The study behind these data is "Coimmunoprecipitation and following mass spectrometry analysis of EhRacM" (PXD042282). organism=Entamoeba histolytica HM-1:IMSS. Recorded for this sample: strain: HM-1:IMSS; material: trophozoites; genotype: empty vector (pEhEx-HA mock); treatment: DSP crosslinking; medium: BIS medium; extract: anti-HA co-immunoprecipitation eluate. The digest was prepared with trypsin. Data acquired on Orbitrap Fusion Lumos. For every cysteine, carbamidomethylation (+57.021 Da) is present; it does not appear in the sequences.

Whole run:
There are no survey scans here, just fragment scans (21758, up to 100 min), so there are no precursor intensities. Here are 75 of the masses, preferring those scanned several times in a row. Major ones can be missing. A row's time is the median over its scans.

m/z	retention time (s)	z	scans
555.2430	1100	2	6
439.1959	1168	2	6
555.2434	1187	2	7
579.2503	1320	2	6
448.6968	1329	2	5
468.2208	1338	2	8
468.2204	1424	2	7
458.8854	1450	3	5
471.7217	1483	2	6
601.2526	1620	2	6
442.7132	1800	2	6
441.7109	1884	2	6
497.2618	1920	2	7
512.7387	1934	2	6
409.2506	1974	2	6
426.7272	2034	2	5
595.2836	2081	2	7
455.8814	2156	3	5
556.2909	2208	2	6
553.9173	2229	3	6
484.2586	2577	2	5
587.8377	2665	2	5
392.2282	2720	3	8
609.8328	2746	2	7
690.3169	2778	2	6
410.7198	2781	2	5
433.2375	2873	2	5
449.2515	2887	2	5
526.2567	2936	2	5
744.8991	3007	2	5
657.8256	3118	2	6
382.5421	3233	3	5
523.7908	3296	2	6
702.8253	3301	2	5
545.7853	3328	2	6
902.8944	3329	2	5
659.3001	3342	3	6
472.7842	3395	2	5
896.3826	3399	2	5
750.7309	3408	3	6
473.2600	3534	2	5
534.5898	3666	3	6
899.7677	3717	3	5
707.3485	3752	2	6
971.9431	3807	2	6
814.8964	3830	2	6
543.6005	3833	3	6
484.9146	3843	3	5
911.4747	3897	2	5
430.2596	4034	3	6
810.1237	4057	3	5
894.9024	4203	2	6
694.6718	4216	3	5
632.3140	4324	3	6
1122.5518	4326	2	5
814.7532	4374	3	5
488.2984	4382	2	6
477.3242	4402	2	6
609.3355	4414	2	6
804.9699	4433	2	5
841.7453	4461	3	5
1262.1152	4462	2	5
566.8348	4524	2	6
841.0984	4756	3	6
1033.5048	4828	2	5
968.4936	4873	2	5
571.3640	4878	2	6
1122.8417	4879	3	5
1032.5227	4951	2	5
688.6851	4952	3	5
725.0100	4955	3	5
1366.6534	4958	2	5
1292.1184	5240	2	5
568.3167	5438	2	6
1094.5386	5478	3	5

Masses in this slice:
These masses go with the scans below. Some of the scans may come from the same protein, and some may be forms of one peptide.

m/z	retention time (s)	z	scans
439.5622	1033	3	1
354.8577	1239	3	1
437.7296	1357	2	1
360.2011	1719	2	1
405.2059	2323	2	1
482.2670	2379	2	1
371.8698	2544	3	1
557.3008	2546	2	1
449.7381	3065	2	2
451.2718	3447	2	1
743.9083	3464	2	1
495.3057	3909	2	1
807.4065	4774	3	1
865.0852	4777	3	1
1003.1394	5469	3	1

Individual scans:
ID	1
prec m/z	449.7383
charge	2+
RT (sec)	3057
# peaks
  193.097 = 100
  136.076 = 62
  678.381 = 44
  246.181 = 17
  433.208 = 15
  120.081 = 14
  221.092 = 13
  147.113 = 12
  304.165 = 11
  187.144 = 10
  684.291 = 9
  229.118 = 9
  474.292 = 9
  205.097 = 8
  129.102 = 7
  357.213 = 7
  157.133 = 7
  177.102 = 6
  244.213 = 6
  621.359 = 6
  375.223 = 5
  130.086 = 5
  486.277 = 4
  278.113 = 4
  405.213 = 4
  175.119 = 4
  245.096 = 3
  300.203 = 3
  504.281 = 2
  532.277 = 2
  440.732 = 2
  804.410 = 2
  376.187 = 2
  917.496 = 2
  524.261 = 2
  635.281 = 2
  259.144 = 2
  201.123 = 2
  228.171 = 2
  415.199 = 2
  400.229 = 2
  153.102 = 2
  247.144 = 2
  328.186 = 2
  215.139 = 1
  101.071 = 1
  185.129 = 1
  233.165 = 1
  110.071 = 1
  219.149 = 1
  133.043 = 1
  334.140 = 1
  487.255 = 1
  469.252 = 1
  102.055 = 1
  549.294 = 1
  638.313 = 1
Top hit: GYGFVEVK
Conf.: high, 99%
Lower-ranked matches: n/a
Peak annotations:
a2 193.097
Imm-Y 136.076
y6 678.381
y2 246.181
int GFVE 433.208
Imm-F 120.081
b2 221.092
y1 147.113
int GFV 304.165
int VE 229.118
y4 474.292
int GF 205.097
y1-H2O 129.102
y3-H2O 357.213
int GF-CO 177.102
y5 621.359
y3 375.223
y1-NH3 130.086
b3 278.113
parent-H2O 2+ 440.732
int FVE 376.187
b6-H2O 635.281
int VE-CO 201.123
y2-H2O 228.171
int FV 247.144
int VEV 328.186
int FV-CO 219.149
Imm-E 102.055

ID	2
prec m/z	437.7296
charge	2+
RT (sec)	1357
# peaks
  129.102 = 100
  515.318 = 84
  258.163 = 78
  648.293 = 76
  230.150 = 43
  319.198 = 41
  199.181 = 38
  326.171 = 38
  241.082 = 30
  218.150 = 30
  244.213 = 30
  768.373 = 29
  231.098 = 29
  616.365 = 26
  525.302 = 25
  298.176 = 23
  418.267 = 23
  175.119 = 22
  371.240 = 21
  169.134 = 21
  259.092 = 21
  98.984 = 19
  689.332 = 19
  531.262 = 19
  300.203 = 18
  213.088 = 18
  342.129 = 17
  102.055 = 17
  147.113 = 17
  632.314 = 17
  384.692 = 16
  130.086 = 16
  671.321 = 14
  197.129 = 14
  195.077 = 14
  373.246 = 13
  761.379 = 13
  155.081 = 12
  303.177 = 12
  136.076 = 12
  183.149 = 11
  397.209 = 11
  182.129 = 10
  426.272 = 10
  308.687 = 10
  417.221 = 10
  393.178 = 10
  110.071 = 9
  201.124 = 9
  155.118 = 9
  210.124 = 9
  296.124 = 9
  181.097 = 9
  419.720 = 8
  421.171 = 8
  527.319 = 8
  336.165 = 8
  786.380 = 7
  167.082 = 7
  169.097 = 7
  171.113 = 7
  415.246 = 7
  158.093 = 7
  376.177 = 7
Top hit: EETPVTKA
Conf.: high, 99%
Lower-ranked matches: n/a
Peak annotations:
y5 515.318
y5 2+ 258.163
y3 319.198
b2-H2O 241.082
y2 218.150
b7-NH3 768.373
a2 231.098
y6 616.365
int TPV 298.176
y4 418.267
b2 259.092
b3-H2O 342.129
a1 102.055
b7-NH3 2+ 384.692
int PVTK 426.272
y6 2+ 308.687
y2-NH3 201.124
Apparently also in the isolation window: KAPLDPGTNNQR/3 at m/z 437.57, with y1 175.119, y2 303.177, y3 417.221, b5 525.302, y4 531.262, y5 632.314, y6 689.332, y7 786.380

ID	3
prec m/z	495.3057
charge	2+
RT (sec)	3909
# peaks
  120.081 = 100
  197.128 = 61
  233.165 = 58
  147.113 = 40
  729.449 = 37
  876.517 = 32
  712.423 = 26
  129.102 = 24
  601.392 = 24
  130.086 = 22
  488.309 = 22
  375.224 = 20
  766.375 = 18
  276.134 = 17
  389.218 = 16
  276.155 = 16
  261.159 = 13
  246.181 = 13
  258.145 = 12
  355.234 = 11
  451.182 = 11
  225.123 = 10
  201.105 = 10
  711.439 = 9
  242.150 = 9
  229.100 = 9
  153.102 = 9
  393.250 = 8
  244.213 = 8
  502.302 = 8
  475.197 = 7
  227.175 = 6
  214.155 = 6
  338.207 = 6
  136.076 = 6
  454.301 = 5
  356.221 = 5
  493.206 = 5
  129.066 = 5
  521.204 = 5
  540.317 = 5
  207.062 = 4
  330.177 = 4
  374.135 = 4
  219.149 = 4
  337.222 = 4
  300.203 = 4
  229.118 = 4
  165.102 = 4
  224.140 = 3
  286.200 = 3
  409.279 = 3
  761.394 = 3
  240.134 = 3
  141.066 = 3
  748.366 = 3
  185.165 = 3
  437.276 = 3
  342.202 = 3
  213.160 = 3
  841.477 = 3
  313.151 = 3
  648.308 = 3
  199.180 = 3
Top hit: IFQILVEK
Conf.: high, 99%
Lower-ranked matches: n/a
Peak annotations:
Imm-F 120.081
a2 233.165
y1 147.113
y6 729.449
y7 876.517
y6-NH3 712.423
y1-H2O 129.102
y5 601.392
y1-NH3 130.086
y4 488.309
y3 375.224
int FQ 276.134
b3 389.218
y2 276.155
b2 261.159
y2-H2O 258.145
int QIL 355.234
y6-H2O 711.439
int QI 242.150
b4 502.302
int IL 227.175
int QI-CO 214.155
int QILV 454.301
y6-H2O 2+ 356.221
int VE 229.118
int LV-CO 185.165
int LVE 342.202
int LV 213.160
int IL-CO 199.180

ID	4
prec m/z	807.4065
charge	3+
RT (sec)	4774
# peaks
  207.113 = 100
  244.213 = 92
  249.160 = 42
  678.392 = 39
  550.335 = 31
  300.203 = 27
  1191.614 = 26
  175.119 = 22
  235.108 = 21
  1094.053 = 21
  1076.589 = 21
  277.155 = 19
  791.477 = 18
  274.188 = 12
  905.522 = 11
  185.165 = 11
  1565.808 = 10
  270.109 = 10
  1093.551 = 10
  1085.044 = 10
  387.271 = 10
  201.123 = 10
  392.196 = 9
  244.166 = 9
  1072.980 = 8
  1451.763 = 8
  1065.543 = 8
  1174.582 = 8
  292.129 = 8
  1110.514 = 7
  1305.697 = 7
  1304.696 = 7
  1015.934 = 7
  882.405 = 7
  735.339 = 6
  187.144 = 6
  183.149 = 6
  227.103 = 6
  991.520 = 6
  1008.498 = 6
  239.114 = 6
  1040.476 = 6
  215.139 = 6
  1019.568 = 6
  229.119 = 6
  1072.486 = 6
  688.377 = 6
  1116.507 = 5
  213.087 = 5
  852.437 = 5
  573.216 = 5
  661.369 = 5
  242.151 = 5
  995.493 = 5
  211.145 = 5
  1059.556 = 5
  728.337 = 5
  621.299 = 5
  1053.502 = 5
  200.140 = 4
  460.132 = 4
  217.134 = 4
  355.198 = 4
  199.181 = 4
Top hit: SFGPDITHNFLDGNNLQYIVR
Conf.: high, 99%
Lower-ranked matches: n/a
Peak annotations:
a2 207.113
int YI-CO 249.160
y5 678.392
y4 550.335
y10 1191.614
y1 175.119
b2 235.108
y19 2+ isotope 1094.053
y9 1076.589
int YI 277.155
y6 791.477
y2 274.188
y7 905.522
y13 1565.808
int GPD 270.109
y19 2+ 1093.551
y19-NH3 2+ 1085.044
y3 387.271
int DI-CO 201.123
y12 1451.763
y10-NH3 1174.582
b3 292.129
y11 isotope 1305.697
y11 1304.696
int IT-CO 187.144
int TH 239.114
int IT 215.139
y8 1019.568
int DI 229.119
b10 1116.507
int PD 213.087
y5-NH3 661.369
int LQ 242.151
y9-NH3 1059.556

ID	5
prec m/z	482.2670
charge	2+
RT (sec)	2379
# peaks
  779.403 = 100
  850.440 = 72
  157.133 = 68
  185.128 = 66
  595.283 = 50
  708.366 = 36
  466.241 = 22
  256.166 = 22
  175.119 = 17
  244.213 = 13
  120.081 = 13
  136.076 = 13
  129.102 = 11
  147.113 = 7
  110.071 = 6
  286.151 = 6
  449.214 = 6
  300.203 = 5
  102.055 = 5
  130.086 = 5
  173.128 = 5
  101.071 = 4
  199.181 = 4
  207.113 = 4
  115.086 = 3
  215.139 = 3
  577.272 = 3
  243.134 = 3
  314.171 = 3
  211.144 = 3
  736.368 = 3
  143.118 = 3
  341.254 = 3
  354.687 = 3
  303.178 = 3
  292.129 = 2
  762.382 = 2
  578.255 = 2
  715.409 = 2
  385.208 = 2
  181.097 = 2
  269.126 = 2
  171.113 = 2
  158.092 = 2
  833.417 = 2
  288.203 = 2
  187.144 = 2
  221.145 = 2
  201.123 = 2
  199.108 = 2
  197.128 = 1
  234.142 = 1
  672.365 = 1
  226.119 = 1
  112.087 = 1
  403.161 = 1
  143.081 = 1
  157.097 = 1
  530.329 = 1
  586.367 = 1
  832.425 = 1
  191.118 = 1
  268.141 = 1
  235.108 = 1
Top hit: IAAIEYQR
Conf.: high, 99%
Lower-ranked matches: n/a
Peak annotations:
y6 779.403
y7 850.440
a2 157.133
b2 185.128
y4 595.283
y5 708.366
y3 466.241
b3 256.166
y1 175.119
Imm-Y 136.076
y2-NH3 286.151
y3-NH3 449.214
Imm-E 102.055
Imm-Q 101.071
int AA-CO 115.086
int IE-CO 215.139
y4-H2O 577.272
int IE 243.134
int AIE 314.171
y5 2+ 354.687
y2 303.178
int YQ 292.129
y6-NH3 762.382
y4-NH3 578.255
int AAIE 385.208
y1-NH3 158.092
y7-NH3 833.417
Imm-R-NH3 112.087
int AA 143.081
y7-H2O 832.425

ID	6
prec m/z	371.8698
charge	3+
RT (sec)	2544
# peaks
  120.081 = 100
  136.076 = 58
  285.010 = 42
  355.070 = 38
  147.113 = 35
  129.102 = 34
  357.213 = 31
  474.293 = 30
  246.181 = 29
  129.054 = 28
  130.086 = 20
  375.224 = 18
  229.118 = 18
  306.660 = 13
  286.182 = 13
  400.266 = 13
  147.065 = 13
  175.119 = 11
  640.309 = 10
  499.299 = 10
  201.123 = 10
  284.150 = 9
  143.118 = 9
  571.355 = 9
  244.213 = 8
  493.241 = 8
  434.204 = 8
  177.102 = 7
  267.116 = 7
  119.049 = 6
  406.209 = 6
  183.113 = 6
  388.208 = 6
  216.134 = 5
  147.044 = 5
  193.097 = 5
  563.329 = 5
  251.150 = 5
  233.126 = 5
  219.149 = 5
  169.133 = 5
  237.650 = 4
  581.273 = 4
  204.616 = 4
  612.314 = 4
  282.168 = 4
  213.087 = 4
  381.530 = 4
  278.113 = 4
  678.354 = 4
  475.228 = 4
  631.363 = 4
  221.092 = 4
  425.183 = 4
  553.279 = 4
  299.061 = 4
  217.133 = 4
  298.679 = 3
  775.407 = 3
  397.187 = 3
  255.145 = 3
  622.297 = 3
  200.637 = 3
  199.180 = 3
Against scan 1, this peptide measures about 215.13 Da heavier. The peaks in common include scan 1's y1, y2, y3 and y4. Moved by the same mass: scan 1's b3 to 493.241 (b5 here).
Top hit: SKGYGFVEVK
Conf.: high, 99%
Lower-ranked matches: n/a
Peak annotations:
Imm-F 120.081
Imm-Y 136.076
y1 147.113
y1-H2O 129.102
y3-H2O 357.213
y4 474.293
y2 246.181
y1-NH3 130.086
y3 375.224
int VE 229.118
b6 640.309
int VE-CO 201.123
b5 493.241
int KGYG 406.209
b2 216.134
int GY-CO 193.097
y4 2+ 237.650
a6 612.314
int GYG 278.113
b5-H2O 475.228
int GY 221.092
int GYGF 425.183
b3-H2O 255.145
b6-H2O 622.297

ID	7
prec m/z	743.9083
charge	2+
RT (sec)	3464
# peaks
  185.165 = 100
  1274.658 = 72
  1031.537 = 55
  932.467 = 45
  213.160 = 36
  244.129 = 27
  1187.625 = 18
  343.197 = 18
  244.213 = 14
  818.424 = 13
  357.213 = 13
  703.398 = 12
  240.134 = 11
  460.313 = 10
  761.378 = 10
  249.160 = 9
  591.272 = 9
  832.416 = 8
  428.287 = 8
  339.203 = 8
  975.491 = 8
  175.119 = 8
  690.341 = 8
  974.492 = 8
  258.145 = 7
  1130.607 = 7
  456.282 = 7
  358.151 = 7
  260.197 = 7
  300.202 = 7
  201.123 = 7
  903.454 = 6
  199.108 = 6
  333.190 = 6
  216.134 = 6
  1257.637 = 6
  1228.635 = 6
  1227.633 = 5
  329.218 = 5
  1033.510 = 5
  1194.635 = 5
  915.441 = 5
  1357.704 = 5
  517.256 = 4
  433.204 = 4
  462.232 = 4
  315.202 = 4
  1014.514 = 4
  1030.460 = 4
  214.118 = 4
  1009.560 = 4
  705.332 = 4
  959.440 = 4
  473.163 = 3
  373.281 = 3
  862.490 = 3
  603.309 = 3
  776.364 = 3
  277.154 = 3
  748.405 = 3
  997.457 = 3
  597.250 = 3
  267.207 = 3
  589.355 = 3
Top hit: VISGVVNDNESLLK
Conf.: high, 99%
Lower-ranked matches: n/a
Peak annotations:
a2 185.165
y12 1274.658
y9 1031.537
y8 932.467
b2 213.160
int SGV 244.129
y11 1187.625
int SGVV 343.197
y7 818.424
b4 357.213
y6 703.398
int ISG-H2O 240.134
y4 460.313
a5 428.287
b4-H2O 339.203
int ISG 258.145
y10 1130.607
b5 456.282
y2 260.197
int IS 201.123
y12-NH3 1257.637
b12 isotope 1228.635
b12 1227.633
a4 329.218
y8-NH3 915.441
y9-NH3 1014.514
int VN 214.118
int NDNE 473.163
y3 373.281
y5 589.355

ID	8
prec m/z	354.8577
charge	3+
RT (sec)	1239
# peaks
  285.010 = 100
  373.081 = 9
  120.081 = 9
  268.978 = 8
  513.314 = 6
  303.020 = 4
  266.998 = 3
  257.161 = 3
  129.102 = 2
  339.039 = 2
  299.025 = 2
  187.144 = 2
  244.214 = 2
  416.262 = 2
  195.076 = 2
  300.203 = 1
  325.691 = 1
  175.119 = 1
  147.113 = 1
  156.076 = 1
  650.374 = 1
Top hit: FQHHPGALR
Conf.: fairly high, 90%
Lower-ranked matches: n/a
Peak annotations:
Imm-F 120.081
y5 513.314
y5 2+ 257.161
y4 416.262
y6 2+ 325.691
y1 175.119
y6 650.374

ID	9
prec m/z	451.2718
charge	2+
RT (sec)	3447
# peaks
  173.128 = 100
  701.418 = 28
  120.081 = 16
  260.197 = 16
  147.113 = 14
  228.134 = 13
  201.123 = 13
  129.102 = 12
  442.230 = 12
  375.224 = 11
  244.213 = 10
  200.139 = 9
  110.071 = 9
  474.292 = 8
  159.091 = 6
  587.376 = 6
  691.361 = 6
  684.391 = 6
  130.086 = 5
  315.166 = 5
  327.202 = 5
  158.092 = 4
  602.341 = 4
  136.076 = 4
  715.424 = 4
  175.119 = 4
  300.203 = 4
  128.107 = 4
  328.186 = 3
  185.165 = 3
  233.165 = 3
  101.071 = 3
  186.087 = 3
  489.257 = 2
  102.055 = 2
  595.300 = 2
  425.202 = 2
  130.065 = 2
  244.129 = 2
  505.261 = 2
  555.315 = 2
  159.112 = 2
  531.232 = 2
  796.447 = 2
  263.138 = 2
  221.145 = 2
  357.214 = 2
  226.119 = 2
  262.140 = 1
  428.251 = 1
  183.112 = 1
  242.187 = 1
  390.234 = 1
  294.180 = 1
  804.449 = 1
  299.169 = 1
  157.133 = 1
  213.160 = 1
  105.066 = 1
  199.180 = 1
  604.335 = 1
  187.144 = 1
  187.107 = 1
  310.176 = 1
Top hit: SINLVDIK
Conf.: high, 99%
Lower-ranked matches: n/a
Peak annotations:
a2 173.128
y6 701.418
y2 260.197
y1 147.113
int IN 228.134
b2 201.123
y1-H2O 129.102
int NLVD 442.230
y3 375.224
int IN-CO 200.139
y4 474.292
y5 587.376
y6-NH3 684.391
y1-NH3 130.086
b3 315.166
int NLV 327.202
int LVD 328.186
int LV-CO 185.165
y3-H2O 357.214
b4 428.251
b2-H2O 183.112
y2-H2O 242.187
int LV 213.160

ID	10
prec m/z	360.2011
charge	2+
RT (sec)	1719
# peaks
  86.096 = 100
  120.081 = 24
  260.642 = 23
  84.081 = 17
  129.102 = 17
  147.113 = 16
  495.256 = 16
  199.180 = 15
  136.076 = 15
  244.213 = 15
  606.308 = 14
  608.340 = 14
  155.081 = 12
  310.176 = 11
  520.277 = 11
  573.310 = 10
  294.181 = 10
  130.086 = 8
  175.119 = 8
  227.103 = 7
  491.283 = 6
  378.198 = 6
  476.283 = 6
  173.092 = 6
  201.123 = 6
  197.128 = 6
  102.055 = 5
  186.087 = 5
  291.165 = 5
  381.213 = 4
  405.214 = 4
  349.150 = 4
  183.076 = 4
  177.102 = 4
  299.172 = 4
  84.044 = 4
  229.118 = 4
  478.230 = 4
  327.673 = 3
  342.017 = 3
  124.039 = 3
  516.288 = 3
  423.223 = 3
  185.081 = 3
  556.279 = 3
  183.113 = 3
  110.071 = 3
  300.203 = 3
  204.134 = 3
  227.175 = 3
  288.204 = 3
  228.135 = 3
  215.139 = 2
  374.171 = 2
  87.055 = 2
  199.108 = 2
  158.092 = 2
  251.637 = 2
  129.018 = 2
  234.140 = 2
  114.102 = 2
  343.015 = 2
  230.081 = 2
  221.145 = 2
Top hit: IDLSSGK
Conf.: high, 99%
Lower-ranked matches: n/a
Peak annotations:
Imm-L/I 86.096
Imm-K-NH3 84.081
y1-H2O 129.102
y1 147.113
y6 606.308
y1-NH3 130.086
y5 491.283
y4 378.198
a2 201.123
y3 291.165
b2 229.118
y2 204.134

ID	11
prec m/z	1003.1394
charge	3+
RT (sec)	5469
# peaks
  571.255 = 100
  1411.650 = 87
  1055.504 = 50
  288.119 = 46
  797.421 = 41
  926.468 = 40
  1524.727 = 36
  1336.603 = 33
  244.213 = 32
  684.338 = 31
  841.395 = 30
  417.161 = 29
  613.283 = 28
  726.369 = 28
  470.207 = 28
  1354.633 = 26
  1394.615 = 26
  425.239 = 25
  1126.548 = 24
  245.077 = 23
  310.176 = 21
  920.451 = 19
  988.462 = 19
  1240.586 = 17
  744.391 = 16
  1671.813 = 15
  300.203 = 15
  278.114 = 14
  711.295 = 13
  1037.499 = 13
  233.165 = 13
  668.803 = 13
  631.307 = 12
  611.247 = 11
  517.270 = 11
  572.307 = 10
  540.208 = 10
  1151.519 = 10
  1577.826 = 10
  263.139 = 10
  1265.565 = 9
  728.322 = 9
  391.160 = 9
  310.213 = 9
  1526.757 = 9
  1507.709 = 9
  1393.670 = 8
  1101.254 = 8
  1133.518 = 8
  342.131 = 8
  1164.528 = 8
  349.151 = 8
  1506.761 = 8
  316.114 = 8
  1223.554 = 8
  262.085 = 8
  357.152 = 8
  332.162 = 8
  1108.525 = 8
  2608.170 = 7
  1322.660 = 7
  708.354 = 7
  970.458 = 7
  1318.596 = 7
Top hit: TADEPVIDFYNAFIGNNAEELITCYK
Conf.: high, 99%
Lower-ranked matches: n/a
Peak annotations:
y4 571.255
y12 1411.650
y8 1055.504
b3 288.119
y6 797.421
y7 926.468
y13 1524.727
b12 1336.603
y5 684.338
b8 841.395
b4 417.161
b6 613.283
b7 726.369
y3 470.207
y11 1354.633
y12-NH3 1394.615
int PVID 425.239
y9 1126.548
int DE 245.077
y2 310.176
b9 988.462
y10 1240.586
y14 1671.813
int YN 278.114
y8-H2O 1037.499
int PVIDF 572.307
int DFYN 540.208
b10 1151.519
b11 1265.565
int PVI 310.213
y13-NH3 1507.709
b10-H2O 1133.518
int DEP 342.131
int YNA 349.151
int ADE 316.114
y10-NH3 1223.554
int TC 262.085
int GNNA 357.152
y9-H2O 1108.525
b7-H2O 708.354
b9-H2O 970.458
b12-H2O 1318.596

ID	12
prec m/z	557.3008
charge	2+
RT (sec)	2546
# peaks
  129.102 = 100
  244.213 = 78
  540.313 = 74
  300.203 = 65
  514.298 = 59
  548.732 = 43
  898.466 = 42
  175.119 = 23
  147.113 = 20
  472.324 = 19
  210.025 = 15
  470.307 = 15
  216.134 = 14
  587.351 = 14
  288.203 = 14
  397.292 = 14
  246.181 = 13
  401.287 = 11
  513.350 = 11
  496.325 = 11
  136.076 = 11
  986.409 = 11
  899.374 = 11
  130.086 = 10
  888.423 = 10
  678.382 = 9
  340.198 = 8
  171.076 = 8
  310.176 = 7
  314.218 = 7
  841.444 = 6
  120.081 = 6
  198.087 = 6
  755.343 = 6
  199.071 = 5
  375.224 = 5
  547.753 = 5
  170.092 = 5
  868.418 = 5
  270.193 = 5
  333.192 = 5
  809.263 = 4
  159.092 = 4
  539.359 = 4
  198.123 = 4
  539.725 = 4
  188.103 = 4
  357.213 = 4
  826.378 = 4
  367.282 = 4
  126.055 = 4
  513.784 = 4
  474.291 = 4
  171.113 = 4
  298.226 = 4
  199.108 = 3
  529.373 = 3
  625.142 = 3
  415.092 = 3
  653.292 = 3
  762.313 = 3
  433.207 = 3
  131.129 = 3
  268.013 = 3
The same neutral mass as scan 6, at another charge and at about the same time. The peaks in common include that scan's b2, y1, y2, y3 and y4.
Top hit: SKGYGFVEVK
Conf.: high, 99%
Lower-ranked matches: n/a
Peak annotations:
y1-H2O 129.102
y8 898.466
y1 147.113
b2 216.134
y2 246.181
Imm-Y 136.076
y1-NH3 130.086
y6 678.382
y7 841.444
Imm-F 120.081
y3 375.224
b8 868.418
b2-H2O 198.123
y3-H2O 357.213
y9 2+ 513.784
y4 474.291
b2-NH3 199.108

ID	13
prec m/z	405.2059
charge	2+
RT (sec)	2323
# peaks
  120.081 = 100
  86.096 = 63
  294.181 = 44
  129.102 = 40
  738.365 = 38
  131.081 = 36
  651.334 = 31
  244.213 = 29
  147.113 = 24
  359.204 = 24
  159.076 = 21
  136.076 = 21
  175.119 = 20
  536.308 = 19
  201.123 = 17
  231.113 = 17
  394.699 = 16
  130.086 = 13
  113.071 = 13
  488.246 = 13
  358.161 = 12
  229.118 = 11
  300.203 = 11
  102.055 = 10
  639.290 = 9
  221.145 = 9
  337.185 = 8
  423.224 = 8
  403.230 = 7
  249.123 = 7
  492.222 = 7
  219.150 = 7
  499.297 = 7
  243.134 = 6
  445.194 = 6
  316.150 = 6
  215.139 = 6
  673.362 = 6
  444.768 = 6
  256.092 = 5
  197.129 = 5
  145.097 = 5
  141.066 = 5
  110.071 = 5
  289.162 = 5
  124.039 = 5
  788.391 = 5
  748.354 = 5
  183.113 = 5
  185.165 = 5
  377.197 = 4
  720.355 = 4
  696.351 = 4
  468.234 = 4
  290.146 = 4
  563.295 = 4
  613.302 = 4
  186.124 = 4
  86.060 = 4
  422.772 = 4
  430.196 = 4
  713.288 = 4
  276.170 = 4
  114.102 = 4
Top hit: ASDLEFK
Conf.: high, 99%
Lower-ranked matches: n/a
Peak annotations:
Imm-F 120.081
Imm-L/I 86.096
y2 294.181
y1-H2O 129.102
y6 738.365
a2 131.081
y5 651.334
y1 147.113
b2 159.076
y4 536.308
int DL-CO 201.123
y1-NH3 130.086
int DLE 358.161
int DL 229.118
Imm-E 102.055
y3 423.224
int LE 243.134
int SDLE 445.194
int SDL 316.150
int LE-CO 215.139
b3-H2O 256.092
b2-H2O 141.066
y6-H2O 720.355
y2-H2O 276.170

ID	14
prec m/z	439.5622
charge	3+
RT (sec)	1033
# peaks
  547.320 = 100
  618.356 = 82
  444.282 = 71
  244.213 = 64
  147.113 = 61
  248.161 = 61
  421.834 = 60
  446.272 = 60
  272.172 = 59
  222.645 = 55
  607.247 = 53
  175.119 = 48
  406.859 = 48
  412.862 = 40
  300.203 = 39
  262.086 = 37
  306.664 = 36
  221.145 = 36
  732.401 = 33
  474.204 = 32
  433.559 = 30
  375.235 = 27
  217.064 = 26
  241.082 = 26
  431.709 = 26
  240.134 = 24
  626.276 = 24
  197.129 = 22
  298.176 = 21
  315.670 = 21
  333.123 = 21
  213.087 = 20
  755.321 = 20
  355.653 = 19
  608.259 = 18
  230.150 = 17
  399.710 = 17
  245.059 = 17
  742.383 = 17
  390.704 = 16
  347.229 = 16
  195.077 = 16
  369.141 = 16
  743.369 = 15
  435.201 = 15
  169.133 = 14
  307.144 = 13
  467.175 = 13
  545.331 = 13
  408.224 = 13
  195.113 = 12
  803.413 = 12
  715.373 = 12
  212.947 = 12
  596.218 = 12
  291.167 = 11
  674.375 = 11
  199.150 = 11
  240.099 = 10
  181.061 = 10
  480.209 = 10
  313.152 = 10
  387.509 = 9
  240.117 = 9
Top hit: QEQKEETPVTK
Conf.: high, 99%
Lower-ranked matches: n/a
Peak annotations:
y4 444.282
y1 147.113
y2 248.161
y4 2+ 222.645
parent-H2O 3+ 433.559
b2-NH3 241.082
b5-NH3 626.276
int TPV 298.176
b6-NH3 755.321
y2-H2O 230.150
y3 347.229
b3-NH3 369.141
y5 545.331
y7 803.413
y6 674.375
b2-H2O 240.099
b5-H2O 2+ 313.152

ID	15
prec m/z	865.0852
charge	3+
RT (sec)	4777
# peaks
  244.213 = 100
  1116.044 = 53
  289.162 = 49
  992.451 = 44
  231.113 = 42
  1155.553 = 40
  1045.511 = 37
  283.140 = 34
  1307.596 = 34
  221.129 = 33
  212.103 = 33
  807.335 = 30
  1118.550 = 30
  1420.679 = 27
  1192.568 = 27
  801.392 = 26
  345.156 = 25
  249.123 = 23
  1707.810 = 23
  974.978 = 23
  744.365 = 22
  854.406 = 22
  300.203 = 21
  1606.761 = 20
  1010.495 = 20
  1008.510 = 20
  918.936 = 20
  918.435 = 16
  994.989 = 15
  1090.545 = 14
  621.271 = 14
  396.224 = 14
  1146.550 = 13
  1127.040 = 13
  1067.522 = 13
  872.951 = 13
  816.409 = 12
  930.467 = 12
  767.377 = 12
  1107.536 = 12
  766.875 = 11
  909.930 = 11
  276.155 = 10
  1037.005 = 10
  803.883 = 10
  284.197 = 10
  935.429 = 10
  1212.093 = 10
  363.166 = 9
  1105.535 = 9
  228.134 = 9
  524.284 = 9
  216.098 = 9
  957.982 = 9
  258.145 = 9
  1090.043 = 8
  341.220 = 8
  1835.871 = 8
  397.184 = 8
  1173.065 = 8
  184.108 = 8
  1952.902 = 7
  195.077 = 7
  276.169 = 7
Top hit: FTNPNALQTWLDSIGKGESEEEK
Conf.: high, 99%
Lower-ranked matches: n/a
Peak annotations:
y20 2+ 1116.044
y9 992.451
b2-H2O 231.113
b10-H2O 1155.553
int PNA 283.140
y12 1307.596
a2 221.129
int NP 212.103
y7 807.335
y13 1420.679
y11 1192.568
b3-H2O 345.156
b2 249.123
y15 1707.810
y17 2+ 974.978
y20 3+ 744.365
y15 2+ 854.406
y14 1606.761
y18 2+ 1010.495
y16 2+ isotope 918.936
y16 2+ 918.435
y5 621.271
int PNAL 396.224
y19 2+ 1067.522
y20-NH3 2+ 1107.536
y16-NH3 2+ 909.930
y2 276.155
y14 2+ 803.883
y8 935.429
b3 363.166
y10 1105.535
int PNALQ 524.284
int TN 216.098
y2-H2O 258.145
y16 1835.871
int NPNA 397.184
y21 2+ 1173.065
int NP-CO 184.108

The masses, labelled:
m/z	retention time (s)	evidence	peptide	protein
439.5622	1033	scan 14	QEQKEETPVTK	Enhancer binding protein-2, putative (C4LV48)
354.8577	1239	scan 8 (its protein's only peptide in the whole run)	FQHHPGALR	Serine/threonine-protein phosphatase (C4M9C2) (rests on one peptide)
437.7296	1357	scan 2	EETPVTKA	Enhancer binding protein-2, putative (C4LV48)
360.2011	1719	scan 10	IDLSSGK	PCI domain-containing protein (C4M816)
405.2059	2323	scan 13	ASDLEFK	PCI domain-containing protein (C4M816)
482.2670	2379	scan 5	IAAIEYQR	PCI domain-containing protein (C4M816)
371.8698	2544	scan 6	SKGYGFVEVK	Enhancer binding protein-2, putative (C4LV48)
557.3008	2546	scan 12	SKGYGFVEVK	Enhancer binding protein-2, putative (C4LV48)
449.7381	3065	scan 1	GYGFVEVK	Enhancer binding protein-2, putative (C4LV48)
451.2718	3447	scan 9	SINLVDIK	PCI domain-containing protein (C4M816)
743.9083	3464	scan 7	VISGVVNDNESLLK	PCI domain-containing protein (C4M816)
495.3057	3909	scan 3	IFQILVEK	PCI domain-containing protein (C4M816)
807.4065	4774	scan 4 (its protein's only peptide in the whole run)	SFGPDITHNFLDGNNLQYIVR	Serine/threonine-protein phosphatase T (C4M8I7) (rests on one peptide)
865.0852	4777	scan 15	FTNPNALQTWLDSIGKGESEEEK	PCI domain-containing protein (C4M816)
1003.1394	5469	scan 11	TADEPVIDFYNAFIGNNAEELITCYK	PCI domain-containing protein (C4M816)

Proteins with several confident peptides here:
- Scans 1, 2, 6, 12 and 14: 4 peptides of Enhancer binding protein-2, putative (EHI_182670, C4LV48). These scans cover residues 178-187 and 218-229 of its 229 residues.
- Scans 3, 5, 7, 9, 10, 11, 13 and 15: 8 peptides of PCI domain-containing protein (EHI_143550, C4M816). These scans cover residues 17-30, 117-142, 164-171, 173-180, 199-205, 208-214, 253-260 and 396-418 of its 607 residues.